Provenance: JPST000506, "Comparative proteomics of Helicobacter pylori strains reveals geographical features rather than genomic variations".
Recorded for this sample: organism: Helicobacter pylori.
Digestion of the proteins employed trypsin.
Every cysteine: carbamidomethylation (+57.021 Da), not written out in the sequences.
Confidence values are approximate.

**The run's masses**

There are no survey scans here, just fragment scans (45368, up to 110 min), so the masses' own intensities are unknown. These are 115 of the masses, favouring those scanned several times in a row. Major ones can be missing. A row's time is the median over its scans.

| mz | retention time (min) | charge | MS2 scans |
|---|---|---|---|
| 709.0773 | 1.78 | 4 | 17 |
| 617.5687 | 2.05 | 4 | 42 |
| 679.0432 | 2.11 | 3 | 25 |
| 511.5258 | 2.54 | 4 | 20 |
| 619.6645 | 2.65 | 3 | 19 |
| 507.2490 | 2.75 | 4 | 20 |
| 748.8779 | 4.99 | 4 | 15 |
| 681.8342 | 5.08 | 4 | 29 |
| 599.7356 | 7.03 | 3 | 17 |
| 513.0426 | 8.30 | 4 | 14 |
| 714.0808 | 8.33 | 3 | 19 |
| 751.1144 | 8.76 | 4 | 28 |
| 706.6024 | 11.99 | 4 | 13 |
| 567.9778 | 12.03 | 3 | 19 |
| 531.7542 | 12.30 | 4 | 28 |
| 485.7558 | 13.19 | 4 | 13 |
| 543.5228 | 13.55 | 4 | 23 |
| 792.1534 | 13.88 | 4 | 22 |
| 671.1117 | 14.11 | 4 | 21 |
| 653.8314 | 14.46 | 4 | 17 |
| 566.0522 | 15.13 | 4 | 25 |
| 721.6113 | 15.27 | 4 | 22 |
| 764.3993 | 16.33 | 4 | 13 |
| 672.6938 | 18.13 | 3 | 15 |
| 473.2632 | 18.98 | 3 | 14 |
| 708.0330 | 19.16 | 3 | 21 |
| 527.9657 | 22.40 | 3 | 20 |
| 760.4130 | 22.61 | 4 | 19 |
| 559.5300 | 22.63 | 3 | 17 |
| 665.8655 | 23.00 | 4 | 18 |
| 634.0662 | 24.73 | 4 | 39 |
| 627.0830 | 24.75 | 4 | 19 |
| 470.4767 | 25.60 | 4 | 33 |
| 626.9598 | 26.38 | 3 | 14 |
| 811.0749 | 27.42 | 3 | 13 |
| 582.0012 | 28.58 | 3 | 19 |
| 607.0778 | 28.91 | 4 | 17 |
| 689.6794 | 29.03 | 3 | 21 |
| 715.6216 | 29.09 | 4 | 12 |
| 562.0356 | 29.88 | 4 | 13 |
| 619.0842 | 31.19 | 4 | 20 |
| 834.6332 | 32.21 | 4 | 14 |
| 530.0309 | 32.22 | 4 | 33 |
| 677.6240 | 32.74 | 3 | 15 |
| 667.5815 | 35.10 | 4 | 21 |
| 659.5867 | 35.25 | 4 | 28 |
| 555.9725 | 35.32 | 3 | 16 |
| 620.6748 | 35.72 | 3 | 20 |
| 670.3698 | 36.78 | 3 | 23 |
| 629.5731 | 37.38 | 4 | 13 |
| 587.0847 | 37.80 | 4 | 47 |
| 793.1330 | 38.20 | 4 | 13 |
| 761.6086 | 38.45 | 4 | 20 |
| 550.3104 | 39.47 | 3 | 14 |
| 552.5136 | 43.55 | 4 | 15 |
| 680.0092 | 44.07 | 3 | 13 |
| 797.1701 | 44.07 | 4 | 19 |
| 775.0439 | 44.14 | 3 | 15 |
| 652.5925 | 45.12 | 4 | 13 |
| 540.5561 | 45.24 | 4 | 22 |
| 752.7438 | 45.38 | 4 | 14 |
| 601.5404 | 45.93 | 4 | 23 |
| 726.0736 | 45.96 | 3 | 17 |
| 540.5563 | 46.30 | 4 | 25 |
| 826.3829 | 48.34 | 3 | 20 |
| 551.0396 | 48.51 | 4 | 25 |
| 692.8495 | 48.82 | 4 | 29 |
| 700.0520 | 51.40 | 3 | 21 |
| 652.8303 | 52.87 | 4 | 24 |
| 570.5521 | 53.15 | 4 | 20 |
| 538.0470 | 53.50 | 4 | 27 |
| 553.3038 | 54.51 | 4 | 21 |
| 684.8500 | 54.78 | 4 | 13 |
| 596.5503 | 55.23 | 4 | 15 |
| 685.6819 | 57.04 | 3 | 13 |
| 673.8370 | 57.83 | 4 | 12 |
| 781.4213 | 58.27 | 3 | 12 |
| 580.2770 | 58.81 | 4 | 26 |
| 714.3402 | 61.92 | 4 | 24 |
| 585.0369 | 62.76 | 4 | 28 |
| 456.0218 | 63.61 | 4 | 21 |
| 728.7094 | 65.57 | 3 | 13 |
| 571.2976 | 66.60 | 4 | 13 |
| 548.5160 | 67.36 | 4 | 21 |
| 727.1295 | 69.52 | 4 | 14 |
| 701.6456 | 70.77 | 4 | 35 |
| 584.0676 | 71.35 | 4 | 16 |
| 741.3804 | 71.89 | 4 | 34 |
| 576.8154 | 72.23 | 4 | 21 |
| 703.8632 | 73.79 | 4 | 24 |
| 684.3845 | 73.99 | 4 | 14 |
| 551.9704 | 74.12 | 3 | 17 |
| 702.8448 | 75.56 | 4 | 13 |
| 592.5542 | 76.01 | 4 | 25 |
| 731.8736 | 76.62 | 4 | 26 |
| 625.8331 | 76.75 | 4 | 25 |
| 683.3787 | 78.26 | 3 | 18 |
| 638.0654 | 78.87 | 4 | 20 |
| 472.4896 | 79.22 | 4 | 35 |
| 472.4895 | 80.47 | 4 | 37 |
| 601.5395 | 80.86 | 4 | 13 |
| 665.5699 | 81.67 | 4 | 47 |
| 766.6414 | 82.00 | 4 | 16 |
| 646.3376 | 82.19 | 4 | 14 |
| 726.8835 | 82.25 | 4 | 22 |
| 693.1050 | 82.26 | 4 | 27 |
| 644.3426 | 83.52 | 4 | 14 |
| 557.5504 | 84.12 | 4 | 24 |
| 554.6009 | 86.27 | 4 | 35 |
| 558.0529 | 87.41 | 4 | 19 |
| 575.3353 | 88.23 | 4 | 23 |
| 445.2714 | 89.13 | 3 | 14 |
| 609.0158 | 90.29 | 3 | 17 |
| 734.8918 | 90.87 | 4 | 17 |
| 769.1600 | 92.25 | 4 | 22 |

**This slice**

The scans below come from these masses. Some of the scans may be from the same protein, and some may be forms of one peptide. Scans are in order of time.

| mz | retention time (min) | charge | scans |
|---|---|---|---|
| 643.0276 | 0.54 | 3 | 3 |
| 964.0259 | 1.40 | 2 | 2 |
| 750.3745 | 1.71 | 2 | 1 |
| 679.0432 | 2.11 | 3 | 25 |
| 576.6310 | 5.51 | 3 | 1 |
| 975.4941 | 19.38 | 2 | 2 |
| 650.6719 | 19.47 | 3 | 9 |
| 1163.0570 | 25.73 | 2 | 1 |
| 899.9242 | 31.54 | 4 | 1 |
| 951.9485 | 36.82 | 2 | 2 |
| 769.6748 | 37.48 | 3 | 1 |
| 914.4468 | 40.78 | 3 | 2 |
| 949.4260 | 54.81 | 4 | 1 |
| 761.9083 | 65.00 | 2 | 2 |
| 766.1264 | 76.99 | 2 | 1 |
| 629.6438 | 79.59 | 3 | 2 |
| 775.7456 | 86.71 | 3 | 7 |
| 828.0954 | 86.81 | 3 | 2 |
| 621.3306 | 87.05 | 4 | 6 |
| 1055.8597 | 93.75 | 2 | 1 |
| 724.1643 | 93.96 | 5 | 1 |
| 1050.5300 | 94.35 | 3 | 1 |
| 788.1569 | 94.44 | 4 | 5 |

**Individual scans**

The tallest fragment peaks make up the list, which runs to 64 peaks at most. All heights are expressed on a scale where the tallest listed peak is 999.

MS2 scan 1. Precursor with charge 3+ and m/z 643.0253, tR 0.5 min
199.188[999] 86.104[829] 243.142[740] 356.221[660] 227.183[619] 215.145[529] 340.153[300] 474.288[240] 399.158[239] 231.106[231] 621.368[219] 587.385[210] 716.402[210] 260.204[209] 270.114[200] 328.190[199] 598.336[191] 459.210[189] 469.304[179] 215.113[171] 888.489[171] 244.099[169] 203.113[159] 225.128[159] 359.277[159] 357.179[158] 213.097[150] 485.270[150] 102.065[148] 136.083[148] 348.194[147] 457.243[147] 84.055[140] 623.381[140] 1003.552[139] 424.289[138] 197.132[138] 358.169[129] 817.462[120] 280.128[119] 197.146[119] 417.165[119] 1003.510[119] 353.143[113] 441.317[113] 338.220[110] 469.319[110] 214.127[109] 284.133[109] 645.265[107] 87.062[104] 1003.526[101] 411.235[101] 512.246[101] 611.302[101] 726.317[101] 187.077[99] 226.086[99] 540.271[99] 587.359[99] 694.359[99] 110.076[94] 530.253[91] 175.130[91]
Assigned peaks: y2+ +LK = 260.204; y3+ +V = 359.277; y4+ +D = 474.288; y5+ +I = 587.385; y6+ +E = 716.402; y7+ +T = 817.462; y8+ +A = 888.489; y9+ +D = 1003.526; b2+ +II = 227.183; b3+ +E = 356.221; b4+ +L = 469.304; b3-H2O+ = 338.220; a2+ = 199.188; int IDV = 328.190; int LEN = 357.179; int DATE = 417.165; int TEID = 459.210; int ELLE = 485.270
Possible peptides:
1) IIELLENVDATEIDVLK - 99%
Protein: Phosphoenolpyruvate synthase (ppsA, P56070)

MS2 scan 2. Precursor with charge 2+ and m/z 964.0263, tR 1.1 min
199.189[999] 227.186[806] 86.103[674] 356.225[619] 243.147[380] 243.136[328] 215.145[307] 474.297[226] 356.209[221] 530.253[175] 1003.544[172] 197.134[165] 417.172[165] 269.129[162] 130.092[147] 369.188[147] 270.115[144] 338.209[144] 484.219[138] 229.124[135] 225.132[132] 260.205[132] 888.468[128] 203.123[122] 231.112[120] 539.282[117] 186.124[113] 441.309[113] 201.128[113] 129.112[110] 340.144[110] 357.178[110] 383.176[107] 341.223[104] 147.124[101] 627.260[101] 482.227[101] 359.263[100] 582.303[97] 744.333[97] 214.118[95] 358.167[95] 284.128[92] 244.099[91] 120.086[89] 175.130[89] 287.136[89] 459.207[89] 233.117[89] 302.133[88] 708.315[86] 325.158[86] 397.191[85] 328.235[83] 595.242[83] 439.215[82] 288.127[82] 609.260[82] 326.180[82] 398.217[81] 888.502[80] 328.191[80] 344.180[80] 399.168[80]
Same neutral mass as scan 1, in a different charge state. The peaks in common include scan 1's b2+, b3+, y2+, y4+, y8+ and y9+.
Assigned peaks: y2+ +LK = 260.205; y3+ +V = 359.263; y4+ +D = 474.297; y8+ = 888.502; y9+ +D = 1003.544; b2+ +II = 227.186; b3+ +E = 356.225; y1-NH3+ = 130.092; b3-H2O+ = 338.209; a2+ = 199.189; a3+ = 328.235
Possible peptides:
1) IIELLENVDATEIDVLK - 90%
Protein: Phosphoenolpyruvate synthase (ppsA, P56070)

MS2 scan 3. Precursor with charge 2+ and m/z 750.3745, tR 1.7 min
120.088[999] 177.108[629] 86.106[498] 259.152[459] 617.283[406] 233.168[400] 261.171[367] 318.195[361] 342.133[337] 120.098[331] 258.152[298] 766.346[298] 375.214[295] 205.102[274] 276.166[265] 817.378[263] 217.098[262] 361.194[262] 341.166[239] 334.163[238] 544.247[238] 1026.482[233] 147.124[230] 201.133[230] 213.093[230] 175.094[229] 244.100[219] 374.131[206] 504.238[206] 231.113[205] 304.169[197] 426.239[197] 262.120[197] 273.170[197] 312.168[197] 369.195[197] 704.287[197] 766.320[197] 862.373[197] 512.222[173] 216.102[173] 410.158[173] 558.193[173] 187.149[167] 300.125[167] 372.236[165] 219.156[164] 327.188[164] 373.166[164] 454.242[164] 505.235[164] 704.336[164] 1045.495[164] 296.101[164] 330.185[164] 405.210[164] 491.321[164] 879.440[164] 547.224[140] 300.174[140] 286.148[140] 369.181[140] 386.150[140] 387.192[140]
Assigned peaks: y2+ +EK = 276.166; y4+ +NN = 504.238; y6+ +FD = 766.346; y7+ +L = 879.440; y8+ +F = 1026.482; b2+ +GF = 205.102; b3+ +L = 318.195; b4+ +G = 375.214; y2-H2O+ = 258.152; y3-NH3+ = 373.166; y7-NH3+ = 862.373; y8-NH3++ = 505.235; b3-H2O+ = 300.174; a2+ = 177.108; int GVF = 304.169
Possible peptides:
1) GFLGVFLFDNNEK - 99%
Protein: Lipoprotein (C2R72_01460, A0A2T6VU50) (or a close relative)

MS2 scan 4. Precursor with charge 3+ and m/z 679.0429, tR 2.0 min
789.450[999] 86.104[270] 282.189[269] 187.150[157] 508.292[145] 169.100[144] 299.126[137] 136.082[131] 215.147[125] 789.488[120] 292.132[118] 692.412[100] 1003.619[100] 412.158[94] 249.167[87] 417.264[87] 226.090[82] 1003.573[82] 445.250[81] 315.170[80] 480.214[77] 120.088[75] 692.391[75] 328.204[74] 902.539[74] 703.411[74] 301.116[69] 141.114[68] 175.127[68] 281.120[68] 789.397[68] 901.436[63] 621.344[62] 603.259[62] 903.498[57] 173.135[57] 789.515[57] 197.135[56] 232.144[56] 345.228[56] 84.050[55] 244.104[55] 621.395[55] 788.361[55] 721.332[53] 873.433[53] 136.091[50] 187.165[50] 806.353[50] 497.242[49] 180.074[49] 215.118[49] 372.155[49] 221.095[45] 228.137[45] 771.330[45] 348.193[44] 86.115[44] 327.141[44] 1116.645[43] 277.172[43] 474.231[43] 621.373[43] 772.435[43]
Assigned peaks: y2+ +GR = 232.144; y3+ +L = 345.228; y4+ +Y = 508.292; y5+ +L = 621.373; y6+ +A = 692.412; y7+ +P = 789.450; y8+ +L = 902.539; y9+ +T = 1003.573; y10+ +I = 1116.645; b2+ +TL = 215.147; b7+ = 806.353; y2-NH3+ = 215.118; y3-NH3+ = 328.204; y7-NH3+ = 772.435; b2-H2O+ = 197.135; b5-NH3+ = 603.259; b7-H2O+ = 788.361; b8-H2O+ = 901.436; a2+ = 187.150; int NEG = 301.116; int ALY = 348.193; int QNE = 372.155; int PALY = 445.250
Possible peptides:
1) TLYQNEGIITLPALYLGR - 99%
Protein: Succinyldiaminopimelate transaminase (HG562_03775, A0AAE7PJJ4)

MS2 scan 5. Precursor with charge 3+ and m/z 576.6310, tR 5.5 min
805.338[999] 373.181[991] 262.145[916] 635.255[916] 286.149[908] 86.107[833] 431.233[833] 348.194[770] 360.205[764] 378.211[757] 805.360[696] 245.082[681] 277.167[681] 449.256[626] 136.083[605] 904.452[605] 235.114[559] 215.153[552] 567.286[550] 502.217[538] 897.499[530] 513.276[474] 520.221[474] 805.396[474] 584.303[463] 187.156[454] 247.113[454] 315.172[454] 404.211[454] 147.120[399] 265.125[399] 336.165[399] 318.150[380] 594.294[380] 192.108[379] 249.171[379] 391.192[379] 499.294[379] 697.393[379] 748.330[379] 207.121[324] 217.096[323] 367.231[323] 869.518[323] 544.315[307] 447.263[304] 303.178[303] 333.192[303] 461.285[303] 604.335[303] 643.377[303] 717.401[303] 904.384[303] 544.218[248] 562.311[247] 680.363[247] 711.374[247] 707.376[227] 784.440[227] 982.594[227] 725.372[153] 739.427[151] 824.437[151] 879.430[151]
Assigned peaks: y2+ +DK = 262.145; y3+ +E = 391.192; y4+ +E = 520.221; y5+ +D = 635.255; y6+ +L = 748.330; y7+ +G = 805.360; y8+ +V = 904.452; y11++ +ALV = 594.294; b2+ +YT = 265.125; b3+ +L = 378.211; b6+ +YAL = 725.372; b7+ +V = 824.437; y3-H2O+ = 373.181; y4-H2O+ = 502.217; b2-H2O+ = 247.113; b3-H2O+ = 360.205; b6-H2O+ = 707.376; a6+ = 697.393; int LYA = 348.194; int YALV = 447.263
Possible peptides:
1) YTLYALVVGLDEEDK - 99%
Protein: Glycosyltransferase family 8 protein (F7218_06430, A0A7K1P199)

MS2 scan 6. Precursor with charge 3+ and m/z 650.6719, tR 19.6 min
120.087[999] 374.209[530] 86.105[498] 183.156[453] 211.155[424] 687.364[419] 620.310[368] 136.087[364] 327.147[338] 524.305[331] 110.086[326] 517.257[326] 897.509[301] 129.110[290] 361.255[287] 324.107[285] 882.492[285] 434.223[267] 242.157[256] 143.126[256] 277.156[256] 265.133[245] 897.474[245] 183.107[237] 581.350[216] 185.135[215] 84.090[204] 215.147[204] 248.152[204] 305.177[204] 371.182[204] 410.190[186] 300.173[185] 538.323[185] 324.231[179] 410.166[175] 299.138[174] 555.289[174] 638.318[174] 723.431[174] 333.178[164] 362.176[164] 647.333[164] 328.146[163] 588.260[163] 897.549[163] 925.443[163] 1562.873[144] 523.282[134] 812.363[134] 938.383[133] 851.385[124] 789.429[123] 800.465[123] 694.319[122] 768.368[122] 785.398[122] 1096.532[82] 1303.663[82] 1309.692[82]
Assigned peaks: y3+ +TIK = 361.255; y4+ +Y = 524.305; y5+ +Y = 687.364; y6+ +L = 800.465; y7+ +P = 897.509; y10+ +CVF = 1303.663; b2+ +AL = 185.135; b3+ +G = 242.157; b6+ +IEY = 647.333
Possible peptides:
1) ALGIEYCVFPLYYTIK - 99%
Protein: Glycosyltransferase family 8 protein (F7218_06430, A0A7K1P199)

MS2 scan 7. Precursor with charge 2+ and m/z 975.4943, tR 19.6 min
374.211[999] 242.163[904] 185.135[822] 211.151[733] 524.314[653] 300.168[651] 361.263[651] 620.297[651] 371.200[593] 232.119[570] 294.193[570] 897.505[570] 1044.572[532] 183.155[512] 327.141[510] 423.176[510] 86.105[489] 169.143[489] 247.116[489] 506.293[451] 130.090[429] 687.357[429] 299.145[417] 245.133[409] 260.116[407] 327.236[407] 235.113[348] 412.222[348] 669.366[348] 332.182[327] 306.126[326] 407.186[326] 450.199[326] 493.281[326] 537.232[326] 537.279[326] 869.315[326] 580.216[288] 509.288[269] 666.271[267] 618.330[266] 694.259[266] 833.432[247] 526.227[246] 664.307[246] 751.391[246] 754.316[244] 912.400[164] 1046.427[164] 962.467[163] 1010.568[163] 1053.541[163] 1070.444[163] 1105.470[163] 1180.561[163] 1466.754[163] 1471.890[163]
Same neutral mass as scan 6, at another charge and at about the same time. Shared peaks include scan 6's b2+, y4+, y5+ and y7+.
Assigned peaks: y4+ = 524.314; y5+ +Y = 687.357; y7+ +PL = 897.505; y8+ +F = 1044.572; y11+ +YCV = 1466.754; b2+ +AL = 185.135; b9+ = 1053.541; y1-NH3+ = 130.090; y4-H2O+ = 506.293; y5-H2O+ = 669.366; int PLY = 374.211; int CVF = 407.186; int YCV = 423.176; int PLYY = 537.279
Possible peptides:
1) ALGIEYCVFPLYYTIK - 90%
Protein: Glycosyltransferase family 8 protein (F7218_06430, A0A7K1P199)

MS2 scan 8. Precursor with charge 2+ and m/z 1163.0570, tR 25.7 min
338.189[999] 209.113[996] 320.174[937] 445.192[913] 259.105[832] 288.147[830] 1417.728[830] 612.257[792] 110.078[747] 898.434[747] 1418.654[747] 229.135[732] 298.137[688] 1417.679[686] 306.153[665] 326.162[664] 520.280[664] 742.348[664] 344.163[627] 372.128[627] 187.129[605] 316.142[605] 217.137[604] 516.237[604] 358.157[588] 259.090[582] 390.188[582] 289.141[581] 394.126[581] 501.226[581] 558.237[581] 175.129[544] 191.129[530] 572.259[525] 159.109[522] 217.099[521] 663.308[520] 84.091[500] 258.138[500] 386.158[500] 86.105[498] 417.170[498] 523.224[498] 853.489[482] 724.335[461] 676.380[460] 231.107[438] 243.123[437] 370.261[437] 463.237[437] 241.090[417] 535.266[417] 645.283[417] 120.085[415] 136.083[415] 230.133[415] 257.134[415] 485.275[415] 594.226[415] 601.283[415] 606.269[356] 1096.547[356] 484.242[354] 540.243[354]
Assigned peaks: y4+ = 520.280; y6+ +GV = 676.380; y14+ = 1417.728; b3+ +AFS = 306.153; b6+ +VEE = 663.308; b3-H2O+ = 288.147; b5-H2O+ = 516.237; b6-H2O+ = 645.283; imm. F = 120.085
Possible peptides:
1) AFSVEEMIPSMGQGALGVEMLK with an M+1 precursor - 60%
2) something unlisted - 40%
Protein: Porphobilinogen deaminase (hemC, P56140), if the peptide is right

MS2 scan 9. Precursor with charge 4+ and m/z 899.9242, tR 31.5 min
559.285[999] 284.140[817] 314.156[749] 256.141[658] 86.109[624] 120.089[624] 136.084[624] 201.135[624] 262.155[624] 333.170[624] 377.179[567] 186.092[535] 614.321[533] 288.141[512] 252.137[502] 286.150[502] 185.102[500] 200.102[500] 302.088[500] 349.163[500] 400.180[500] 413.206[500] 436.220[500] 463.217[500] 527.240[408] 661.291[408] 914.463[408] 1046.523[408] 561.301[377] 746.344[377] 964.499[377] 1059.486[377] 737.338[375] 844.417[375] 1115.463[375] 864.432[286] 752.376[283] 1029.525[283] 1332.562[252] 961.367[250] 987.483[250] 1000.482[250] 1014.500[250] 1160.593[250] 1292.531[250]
Assigned peaks: no ion series assigned
Possible peptides: unidentified

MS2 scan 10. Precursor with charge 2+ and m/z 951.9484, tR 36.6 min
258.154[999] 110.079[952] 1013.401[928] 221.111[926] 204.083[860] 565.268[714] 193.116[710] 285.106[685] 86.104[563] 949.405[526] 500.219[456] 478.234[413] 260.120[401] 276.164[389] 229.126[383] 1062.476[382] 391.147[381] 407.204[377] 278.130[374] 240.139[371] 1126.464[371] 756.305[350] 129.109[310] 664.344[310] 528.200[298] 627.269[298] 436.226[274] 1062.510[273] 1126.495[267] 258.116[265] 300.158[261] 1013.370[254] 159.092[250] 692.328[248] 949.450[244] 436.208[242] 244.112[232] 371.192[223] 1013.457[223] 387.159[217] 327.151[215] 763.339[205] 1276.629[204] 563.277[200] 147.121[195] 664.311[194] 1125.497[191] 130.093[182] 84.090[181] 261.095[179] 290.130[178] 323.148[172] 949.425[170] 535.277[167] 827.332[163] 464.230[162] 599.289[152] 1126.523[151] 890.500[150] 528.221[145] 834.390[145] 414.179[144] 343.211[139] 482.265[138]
Assigned peaks: y2+ +EK = 276.164; y3+ +M = 407.204; y4+ +A = 478.234; y5+ +S = 565.268; y6+ +V = 664.344; y8+ +LI = 890.500; y12+ = 1276.629; b2+ +HM(+15.99) = 285.106; b4+ +GW = 528.200; b5+ +V = 627.269; b6+ +E = 756.305; b7+ +A = 827.332; b9+ +AD = 1013.401; b10+ +L = 1126.495; y2-H2O+ = 258.154; b5-CH4SO+ = 563.277; b8-CH4SO+ = 834.390; b9-CH4SO+ = 949.405; b10-CH4SO+ = 1062.510; int VEA = 300.158; int VEAA = 371.192; int M(+15.99)GW = 391.147; imm. W = 159.092
Possible peptides:
1) HM(+15.99)GWVEAADLIVSAMEK - 99%
Protein: Isocitrate dehydrogenase [NADP] (icd, P56063)

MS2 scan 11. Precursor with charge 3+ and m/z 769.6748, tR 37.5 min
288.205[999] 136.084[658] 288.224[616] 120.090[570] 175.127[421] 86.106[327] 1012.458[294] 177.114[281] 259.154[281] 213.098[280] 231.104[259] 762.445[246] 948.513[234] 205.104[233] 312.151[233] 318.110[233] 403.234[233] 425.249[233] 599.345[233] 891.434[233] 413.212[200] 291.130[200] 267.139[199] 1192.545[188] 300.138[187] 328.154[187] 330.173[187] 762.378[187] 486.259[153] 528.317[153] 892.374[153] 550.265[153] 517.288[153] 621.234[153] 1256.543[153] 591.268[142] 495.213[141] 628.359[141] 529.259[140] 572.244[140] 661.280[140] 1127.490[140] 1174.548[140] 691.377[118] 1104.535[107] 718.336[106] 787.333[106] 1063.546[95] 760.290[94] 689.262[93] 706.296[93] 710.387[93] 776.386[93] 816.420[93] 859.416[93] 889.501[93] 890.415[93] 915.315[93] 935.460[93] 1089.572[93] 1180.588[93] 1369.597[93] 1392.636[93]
Assigned peaks: y2+ +IR = 288.205; y3+ +D = 403.234; y4+ +M(+15.99) = 550.265; y8+ = 1012.458; y9+ +D = 1127.490; y10+ +E = 1256.543; y11+ +L = 1369.597; b2+ +GF = 205.104; y4-CH4SO+ = 486.259; y5-CH4SO+ = 599.345; y10-CH4SO+ = 1192.545
Possible peptides:
1) GFMADVTESLEDGEYLM(+15.99)DIR - 90%
Protein: Chemotaxis protein CheY (AA973_01960, A0A1A9HAR0)

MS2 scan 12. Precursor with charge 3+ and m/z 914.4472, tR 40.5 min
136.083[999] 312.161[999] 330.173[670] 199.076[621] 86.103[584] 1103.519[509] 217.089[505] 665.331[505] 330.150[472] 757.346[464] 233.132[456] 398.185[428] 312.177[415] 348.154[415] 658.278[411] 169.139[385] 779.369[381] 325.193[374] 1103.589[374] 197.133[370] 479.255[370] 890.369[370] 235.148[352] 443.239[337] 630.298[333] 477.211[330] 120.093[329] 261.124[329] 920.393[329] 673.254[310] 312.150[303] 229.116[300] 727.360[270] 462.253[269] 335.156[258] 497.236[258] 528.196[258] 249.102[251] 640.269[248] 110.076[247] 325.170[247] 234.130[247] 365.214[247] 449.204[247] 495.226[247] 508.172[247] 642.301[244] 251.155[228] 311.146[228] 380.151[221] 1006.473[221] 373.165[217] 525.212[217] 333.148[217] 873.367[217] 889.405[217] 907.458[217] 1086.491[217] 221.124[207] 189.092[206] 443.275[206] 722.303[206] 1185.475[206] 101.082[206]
Assigned peaks: y3+ +FAK = 365.214; y4+ +N = 479.255; y6+ +GE = 665.331; y7+ +N = 779.369; y8+ +Q = 907.458; y9+ +V = 1006.473; y10+ +P = 1103.519; b2+ +DT = 217.089; b3+ +L = 330.173; b4+ +I = 443.239; y8-H2O+ = 889.405; y8-NH3+ = 890.369; y9-NH3++ = 495.226; y10-NH3+ = 1086.491; b2-H2O+ = 199.076; b3-H2O+ = 312.161; a2+ = 189.092; int NFA = 333.148; int PYS = 348.154; int SFYV = 497.236; int PYSFY = 658.278; int PYSFYV = 757.346
Possible peptides:
1) DTLIYPYSFYVYLPVQNGENFAK - 85%
2) something unlisted - 15%

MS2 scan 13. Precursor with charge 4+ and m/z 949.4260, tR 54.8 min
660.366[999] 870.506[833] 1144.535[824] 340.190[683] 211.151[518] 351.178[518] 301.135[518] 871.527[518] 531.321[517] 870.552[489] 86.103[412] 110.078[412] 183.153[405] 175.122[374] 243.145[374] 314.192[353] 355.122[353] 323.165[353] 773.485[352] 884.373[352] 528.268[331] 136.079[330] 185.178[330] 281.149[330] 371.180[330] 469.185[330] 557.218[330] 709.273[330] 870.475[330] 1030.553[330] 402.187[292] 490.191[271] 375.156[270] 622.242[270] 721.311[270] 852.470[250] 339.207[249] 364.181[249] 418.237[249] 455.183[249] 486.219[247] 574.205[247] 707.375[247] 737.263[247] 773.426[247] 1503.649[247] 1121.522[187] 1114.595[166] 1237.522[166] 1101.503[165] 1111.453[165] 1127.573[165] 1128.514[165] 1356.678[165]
Assigned peaks: y1+ +R = 175.122; y4+ +SGV = 418.237; y5+ +L = 531.321; y6+ +E = 660.366; y7+ +I = 773.426; y8+ +P = 870.506; y9+ +C = 1030.553; y10+ +N = 1144.535; y12+ +LV = 1356.678; y3-NH3+ = 314.192; y8-H2O+ = 852.470; y10-NH3+ = 1127.573; int PIE = 340.190
Possible peptides:
1) TTDMMNMCMFDGYTHYLNLVLVNCPIELSGVR - 85%
2) something unlisted - 15%
Protein: a variant or close relative of Urease accessory protein UreH (ureH, Q09067)

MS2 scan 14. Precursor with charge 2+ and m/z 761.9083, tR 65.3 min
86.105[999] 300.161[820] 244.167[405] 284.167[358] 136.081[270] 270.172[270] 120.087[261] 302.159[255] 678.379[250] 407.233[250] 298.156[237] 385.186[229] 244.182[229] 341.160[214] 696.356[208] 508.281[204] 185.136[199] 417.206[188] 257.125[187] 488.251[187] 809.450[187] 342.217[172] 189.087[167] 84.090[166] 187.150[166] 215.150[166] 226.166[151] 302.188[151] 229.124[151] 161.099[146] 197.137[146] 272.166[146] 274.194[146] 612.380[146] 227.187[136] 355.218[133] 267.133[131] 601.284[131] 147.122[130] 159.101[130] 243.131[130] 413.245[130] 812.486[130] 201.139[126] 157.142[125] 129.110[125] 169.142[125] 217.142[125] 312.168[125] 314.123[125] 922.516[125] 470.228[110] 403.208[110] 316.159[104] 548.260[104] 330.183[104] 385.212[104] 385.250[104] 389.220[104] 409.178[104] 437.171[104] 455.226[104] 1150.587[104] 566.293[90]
Assigned peaks: y2+ +PK = 244.167; y3+ +Y = 407.233; y4+ +T = 508.281; y6+ +GL = 678.379; y7+ +M = 809.450; y8+ +I = 922.516; y10+ +DI = 1150.587; b2+ +ST = 189.087; b3+ +L = 302.159; b5+ +AD = 488.251; y3-H2O+ = 389.220; b3-H2O+ = 284.167; b5-H2O+ = 470.228; a2+ = 161.099; int GLT = 272.166; int LAD = 300.161; int MGLT = 403.208; int LADI = 413.245
Possible peptides:
1) STLADIIMGLTYPK - 99%
Protein: Multidrug transporter (BB406_02695, A0A083YGM0)

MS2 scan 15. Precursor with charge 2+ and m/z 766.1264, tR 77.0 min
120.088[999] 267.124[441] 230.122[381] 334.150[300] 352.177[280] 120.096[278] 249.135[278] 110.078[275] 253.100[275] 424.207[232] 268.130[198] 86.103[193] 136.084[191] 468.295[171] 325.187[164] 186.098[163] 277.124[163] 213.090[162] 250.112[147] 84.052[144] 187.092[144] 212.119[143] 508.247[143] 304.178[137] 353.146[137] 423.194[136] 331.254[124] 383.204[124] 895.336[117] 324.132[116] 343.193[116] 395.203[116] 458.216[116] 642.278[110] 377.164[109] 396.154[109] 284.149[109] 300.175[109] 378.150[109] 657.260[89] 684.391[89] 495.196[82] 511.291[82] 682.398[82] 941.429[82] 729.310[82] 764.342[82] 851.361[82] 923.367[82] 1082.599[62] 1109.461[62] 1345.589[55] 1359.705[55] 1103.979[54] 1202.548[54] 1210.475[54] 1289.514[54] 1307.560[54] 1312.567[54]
Assigned peaks: no ion series assigned
Possible peptides: unknown

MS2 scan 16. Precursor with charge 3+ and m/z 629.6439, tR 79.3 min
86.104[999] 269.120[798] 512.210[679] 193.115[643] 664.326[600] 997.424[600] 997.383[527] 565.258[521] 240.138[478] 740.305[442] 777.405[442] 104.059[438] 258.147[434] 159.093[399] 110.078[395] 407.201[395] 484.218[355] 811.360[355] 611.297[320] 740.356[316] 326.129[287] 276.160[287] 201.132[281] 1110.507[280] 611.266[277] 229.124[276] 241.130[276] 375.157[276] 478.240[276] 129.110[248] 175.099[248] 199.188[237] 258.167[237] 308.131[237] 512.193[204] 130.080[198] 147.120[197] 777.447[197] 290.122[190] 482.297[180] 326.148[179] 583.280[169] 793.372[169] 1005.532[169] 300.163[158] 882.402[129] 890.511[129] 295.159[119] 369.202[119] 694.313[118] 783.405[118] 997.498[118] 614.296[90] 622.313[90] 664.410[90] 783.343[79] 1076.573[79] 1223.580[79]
Against scan 10, the neutral mass is about 15.97 Da lighter. Recurring here: scan 10's y2+, y3+, y4+, y5+ and y8+. Moved by the same mass: that scan's b7+ to 811.360, b9+ to 997.424, b10+ to 1110.507.
Assigned peaks: y2+ +EK = 276.160; y3+ +M = 407.201; y4+ +A = 478.240; y5+ +S = 565.258; y6+ +V = 664.326; y7+ +I = 777.405; y8+ +L = 890.511; y9+ +D = 1005.532; y10+ +A = 1076.573; b3+ +HMG = 326.129; b4+ +W = 512.210; b5+ +V = 611.266; b6+ +E = 740.305; b7+ +A = 811.360; b8+ +A = 882.402; b9+ +D = 997.424; b10+ +L = 1110.507; b11+ +I = 1223.580; y2-H2O+ = 258.147; b7-H2O+ = 793.372; a4+ = 484.218; a5+ = 583.280; int SAM = 290.122; imm. W = 159.093
Possible peptides:
1) HMGWVEAADLIVSAMEK - 99%
Protein: Isocitrate dehydrogenase [NADP] (icd, P56063)

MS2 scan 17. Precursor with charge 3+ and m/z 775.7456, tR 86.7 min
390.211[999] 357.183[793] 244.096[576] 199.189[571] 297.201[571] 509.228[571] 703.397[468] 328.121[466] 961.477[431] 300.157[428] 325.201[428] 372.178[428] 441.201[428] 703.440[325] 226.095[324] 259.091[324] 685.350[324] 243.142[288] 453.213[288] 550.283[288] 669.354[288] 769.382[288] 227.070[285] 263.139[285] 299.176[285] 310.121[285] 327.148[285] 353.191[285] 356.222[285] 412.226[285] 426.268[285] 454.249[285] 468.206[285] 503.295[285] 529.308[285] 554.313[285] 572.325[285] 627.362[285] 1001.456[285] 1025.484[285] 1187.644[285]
Assigned peaks: y3+ +GWK = 390.211; y4+ +L = 503.295; y6+ +SL = 703.397; y8+ +EE = 961.477; y10+ +LI = 1187.644; b3+ +NAL = 299.176; b10+ = 1025.484; b5-NH3+ = 468.206; int ALD = 300.157; int EIL = 356.222; int IEE = 372.178
Possible peptides:
1) NALDASPINEILIEESLLGWK - 90%
Protein: Carbamoyl phosphate synthase large chain (carB, Q9ZKT2)

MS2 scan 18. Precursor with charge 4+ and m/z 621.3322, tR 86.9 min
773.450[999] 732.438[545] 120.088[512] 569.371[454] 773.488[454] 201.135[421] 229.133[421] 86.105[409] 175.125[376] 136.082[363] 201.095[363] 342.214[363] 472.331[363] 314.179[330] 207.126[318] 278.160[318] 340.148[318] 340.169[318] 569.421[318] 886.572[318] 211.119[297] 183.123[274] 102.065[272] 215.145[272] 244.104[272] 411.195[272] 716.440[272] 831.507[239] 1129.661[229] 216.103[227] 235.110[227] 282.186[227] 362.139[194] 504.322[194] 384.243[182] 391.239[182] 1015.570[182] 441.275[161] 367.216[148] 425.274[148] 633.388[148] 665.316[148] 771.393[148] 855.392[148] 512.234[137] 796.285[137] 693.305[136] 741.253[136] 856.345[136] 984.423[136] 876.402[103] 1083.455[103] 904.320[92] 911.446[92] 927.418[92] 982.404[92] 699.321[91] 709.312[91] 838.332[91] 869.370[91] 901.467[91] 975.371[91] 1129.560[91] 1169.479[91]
Assigned peaks: y1+ +R = 175.125; y4+ +AII = 472.331; y5+ +P = 569.371; y6+ +F = 716.440; y7+ +G = 773.450; y8+ +I = 886.572; y9+ +E = 1015.570; y10+ +N = 1129.661; b2+ +YA = 235.110; b7+ = 856.345; b8+ +A = 927.418; b6-H2O+ = 709.312; b7-H2O+ = 838.332; a1+ = 136.082; int PAI = 282.186; int LEA = 314.179
Possible peptides:
1) YAYSELEALEAINEIGFPAIIR - 99%
Protein: a variant or close relative of Carbamoyl phosphate synthase large chain (carB, Q9ZKT2)

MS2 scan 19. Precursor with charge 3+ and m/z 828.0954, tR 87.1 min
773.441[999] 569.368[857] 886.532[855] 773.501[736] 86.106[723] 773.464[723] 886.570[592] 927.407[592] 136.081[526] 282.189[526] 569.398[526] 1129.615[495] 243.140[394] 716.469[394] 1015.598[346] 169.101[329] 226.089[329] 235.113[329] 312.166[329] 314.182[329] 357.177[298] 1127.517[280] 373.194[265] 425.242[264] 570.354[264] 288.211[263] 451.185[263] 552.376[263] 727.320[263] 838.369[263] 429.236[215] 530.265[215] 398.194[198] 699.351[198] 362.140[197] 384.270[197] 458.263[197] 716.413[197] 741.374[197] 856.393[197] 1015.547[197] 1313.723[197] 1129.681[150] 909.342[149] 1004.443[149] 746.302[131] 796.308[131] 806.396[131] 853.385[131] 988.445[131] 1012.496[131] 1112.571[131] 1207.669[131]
The same neutral mass as scan 18, in a different charge state and at about the same time. Shared peaks include that scan's b2+, b8+, y5+ and y7+.
Assigned peaks: y2+ +IR = 288.211; y5+ +PAI = 569.368; y6+ +F = 716.469; y7+ +G = 773.464; y8+ +I = 886.532; y9+ +E = 1015.598; y10+ +N = 1129.615; y12+ +AI = 1313.723; b2+ +YA = 235.113; b6+ = 727.320; b7+ +E = 856.393; b8+ +A = 927.407; y3-NH3+ = 384.270; y10-NH3+ = 1112.571; b7-H2O+ = 838.369; a1+ = 136.081; int INE = 357.177; int AYSE = 451.185
Possible peptides:
1) YAYSELEALEAINEIGFPAIIR - 99%
Protein: a variant or close relative of Carbamoyl phosphate synthase large chain (carB, Q9ZKT2)

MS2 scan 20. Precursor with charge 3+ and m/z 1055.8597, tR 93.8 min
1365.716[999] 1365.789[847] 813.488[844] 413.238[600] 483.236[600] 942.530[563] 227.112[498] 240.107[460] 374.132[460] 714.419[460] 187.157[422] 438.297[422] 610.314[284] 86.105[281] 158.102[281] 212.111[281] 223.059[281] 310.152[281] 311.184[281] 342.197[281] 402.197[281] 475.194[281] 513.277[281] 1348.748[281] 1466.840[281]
Assigned peaks: y6+ = 714.419; y7+ +V = 813.488; y8+ +E = 942.530; y12+ = 1365.789; y4-NH3+ = 513.277; y12-NH3+ = 1348.748; int LLD = 342.197; int PEM(+15.99) = 374.132; int LLDA = 413.238
Possible peptides:
1) EQLLDAIWEEPEM(+15.99)VTPNVIEVAINQIR - 60%
2) something unlisted - 40%
Protein: Chemotaxis protein CheY (AA973_01960, A0A1A9HAR0), if the peptide is right

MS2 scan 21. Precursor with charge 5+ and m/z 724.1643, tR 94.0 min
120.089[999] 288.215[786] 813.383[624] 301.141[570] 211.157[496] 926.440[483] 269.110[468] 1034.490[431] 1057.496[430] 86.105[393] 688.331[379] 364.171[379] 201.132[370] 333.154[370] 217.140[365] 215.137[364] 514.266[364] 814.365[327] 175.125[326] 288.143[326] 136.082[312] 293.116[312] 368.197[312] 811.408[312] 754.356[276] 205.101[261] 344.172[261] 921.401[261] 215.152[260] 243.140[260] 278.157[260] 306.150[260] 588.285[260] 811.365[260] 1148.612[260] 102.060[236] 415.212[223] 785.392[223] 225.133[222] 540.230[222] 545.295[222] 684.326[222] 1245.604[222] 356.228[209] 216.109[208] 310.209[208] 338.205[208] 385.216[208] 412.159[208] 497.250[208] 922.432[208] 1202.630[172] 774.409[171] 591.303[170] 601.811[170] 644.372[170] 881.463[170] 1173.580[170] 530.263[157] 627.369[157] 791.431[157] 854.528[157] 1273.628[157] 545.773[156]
Assigned peaks: y2+ +MK = 278.157; y3+ +H = 415.212; y7+ = 921.401; y8+ +L = 1034.490; b2+ +EL = 243.140; b3+ +I = 356.228; y13-NH3++ = 811.408; b2-H2O+ = 225.133; b3-H2O+ = 338.205; a2+ = 215.137
Possible peptides:
1) ELIFGTPFPSDLRDEIFQAYEILSQQYHMK with an M+1 precursor - 55%
2) something unlisted - 45%
Protein: Phosphoenolpyruvate synthase (ppsA, P56070), if the peptide is right

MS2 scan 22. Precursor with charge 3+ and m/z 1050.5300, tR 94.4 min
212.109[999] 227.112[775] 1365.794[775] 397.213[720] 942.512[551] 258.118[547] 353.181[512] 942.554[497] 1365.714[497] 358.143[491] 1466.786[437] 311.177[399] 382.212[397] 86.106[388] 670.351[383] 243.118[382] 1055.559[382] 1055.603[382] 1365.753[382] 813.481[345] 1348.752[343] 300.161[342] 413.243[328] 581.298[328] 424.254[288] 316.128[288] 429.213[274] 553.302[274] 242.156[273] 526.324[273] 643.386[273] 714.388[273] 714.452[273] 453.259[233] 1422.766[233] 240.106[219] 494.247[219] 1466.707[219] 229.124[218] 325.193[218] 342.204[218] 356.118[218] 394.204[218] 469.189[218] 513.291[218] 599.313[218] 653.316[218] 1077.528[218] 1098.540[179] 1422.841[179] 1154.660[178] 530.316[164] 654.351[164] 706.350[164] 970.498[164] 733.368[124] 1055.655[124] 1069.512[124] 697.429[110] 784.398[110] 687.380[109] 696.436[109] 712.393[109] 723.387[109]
Assigned peaks: y4+ = 530.316; y5+ +I = 643.386; y6+ +A = 714.452; y7+ +V = 813.481; y8+ +E = 942.554; y9+ +I = 1055.603; y10+ +V = 1154.660; y12+ +PN = 1365.794; y13+ +T = 1466.786; b2+ +EQ = 258.118; b5+ +LLD = 599.313; b6+ +A = 670.351; b9+ +IWE = 1098.540; y4-NH3+ = 513.291; y6-NH3+ = 697.429; y12-NH3+ = 1348.752; b2-H2O+ = 240.106; b3-H2O+ = 353.181; b5-H2O+ = 581.298; b6-NH3+ = 653.316; int LDA = 300.161; int PNV = 311.177; int LLD = 342.204; int PEM = 358.143; int LLDA = 413.243; int PNVI = 424.254; int IWE = 429.213; int PNVIE = 553.302
Possible peptides:
1) EQLLDAIWEEPEMVTPNVIEVAINQIR - 99%
Protein: Chemotaxis protein CheY (AA973_01960, A0A1A9HAR0)

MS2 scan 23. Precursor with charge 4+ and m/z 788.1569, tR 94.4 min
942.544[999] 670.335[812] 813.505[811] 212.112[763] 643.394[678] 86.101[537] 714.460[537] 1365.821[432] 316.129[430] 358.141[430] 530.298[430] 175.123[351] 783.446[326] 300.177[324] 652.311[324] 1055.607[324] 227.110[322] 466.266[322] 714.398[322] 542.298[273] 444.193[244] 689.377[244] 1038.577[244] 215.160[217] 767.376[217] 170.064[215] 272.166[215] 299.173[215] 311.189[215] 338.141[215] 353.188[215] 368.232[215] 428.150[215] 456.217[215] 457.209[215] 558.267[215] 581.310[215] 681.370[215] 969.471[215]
Same neutral mass as scan 22, at another charge and at about the same time. Recurring here: that scan's b6+, y5+, y8+, y9+ and y12+.
Assigned peaks: y1+ +R = 175.123; y4+ +NQI = 530.298; y5+ +I = 643.394; y6+ +A = 714.398; y7+ +V = 813.505; y8+ +E = 942.544; y9+ +I = 1055.607; y12+ +PNV = 1365.821; b6+ = 670.335; b7+ +I = 783.446; b8+ +W = 969.471; y9-NH3+ = 1038.577; b3-H2O+ = 353.188; b4-H2O+ = 466.266; b5-H2O+ = 581.310; b6-H2O+ = 652.311; int AIN = 299.173; int IW = 300.177; int WE = 316.129; int PEM = 358.141; int PEMV = 457.209; int IWEE = 558.267
Possible peptides:
1) EQLLDAIWEEPEMVTPNVIEVAINQIR - 90%
Protein: Chemotaxis protein CheY (AA973_01960, A0A1A9HAR0)

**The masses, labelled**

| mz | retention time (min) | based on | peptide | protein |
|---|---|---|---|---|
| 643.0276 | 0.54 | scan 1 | IIELLENVDATEIDVLK | ppsA |
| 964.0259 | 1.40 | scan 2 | IIELLENVDATEIDVLK | ppsA |
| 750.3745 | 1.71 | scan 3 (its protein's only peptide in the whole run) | GFLGVFLFDNNEK | Lipoprotein (A0A2T6VU50) (or a close relative) (rests on one peptide) |
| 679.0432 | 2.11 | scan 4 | TLYQNEGIITLPALYLGR | Succinyldiaminopimelate transaminase (A0AAE7PJJ4) |
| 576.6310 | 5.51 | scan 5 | YTLYALVVGLDEEDK | Glycosyltransferase family 8 protein (A0A7K1P199) |
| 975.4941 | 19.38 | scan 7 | ALGIEYCVFPLYYTIK | Glycosyltransferase family 8 protein (A0A7K1P199) |
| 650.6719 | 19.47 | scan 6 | ALGIEYCVFPLYYTIK | Glycosyltransferase family 8 protein (A0A7K1P199) |
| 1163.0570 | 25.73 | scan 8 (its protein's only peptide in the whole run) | AFSVEEMIPSMGQGALGVEMLK with an M+1 precursor (uncertain) | hemC, if the peptide is right (rests on one peptide) |
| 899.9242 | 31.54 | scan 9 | no label | - |
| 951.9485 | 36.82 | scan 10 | HM(+15.99)GWVEAADLIVSAMEK | icd |
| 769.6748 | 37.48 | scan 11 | GFMADVTESLEDGEYLM(+15.99)DIR | Chemotaxis protein CheY (A0A1A9HAR0) |
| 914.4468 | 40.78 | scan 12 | DTLIYPYSFYVYLPVQNGENFAK | - |
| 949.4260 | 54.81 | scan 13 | TTDMMNMCMFDGYTHYLNLVLVNCPIELSGVR | a variant or close relative of ureH |
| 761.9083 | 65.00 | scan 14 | STLADIIMGLTYPK | Multidrug transporter (A0A083YGM0) |
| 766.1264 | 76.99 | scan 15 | no label | - |
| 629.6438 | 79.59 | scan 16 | HMGWVEAADLIVSAMEK | icd |
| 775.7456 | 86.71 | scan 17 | NALDASPINEILIEESLLGWK | carB |
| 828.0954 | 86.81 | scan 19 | YAYSELEALEAINEIGFPAIIR | a variant or close relative of carB |
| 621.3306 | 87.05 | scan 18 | YAYSELEALEAINEIGFPAIIR | a variant or close relative of carB |
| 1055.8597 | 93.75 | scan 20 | EQLLDAIWEEPEM(+15.99)VTPNVIEVAINQIR (uncertain) | Chemotaxis protein CheY (A0A1A9HAR0), if the peptide is right |
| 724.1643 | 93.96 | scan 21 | ELIFGTPFPSDLRDEIFQAYEILSQQYHMK with an M+1 precursor (uncertain) | ppsA, if the peptide is right |
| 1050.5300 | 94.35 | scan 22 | EQLLDAIWEEPEMVTPNVIEVAINQIR | Chemotaxis protein CheY (A0A1A9HAR0) |
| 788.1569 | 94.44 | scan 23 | EQLLDAIWEEPEMVTPNVIEVAINQIR | Chemotaxis protein CheY (A0A1A9HAR0) |

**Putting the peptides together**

- Scans 5, 6 and 7: 2 peptides of Glycosyltransferase family 8 protein (F7218_06430, A0A7K1P199). These scans cover residues 50-64 and 209-224 of its 398 residues.
- Scans 11, 22 and 23: 2 peptides of Chemotaxis protein CheY (AA973_01960, A0A1A9HAR0). These scans cover residues 24-43 and 166-192 of its 223 residues. Scan 20 may belong here too.
- Scans 17, 18 and 19: 2 peptides of Carbamoyl phosphate synthase large chain (carB, Q9ZKT2) or of its close relatives.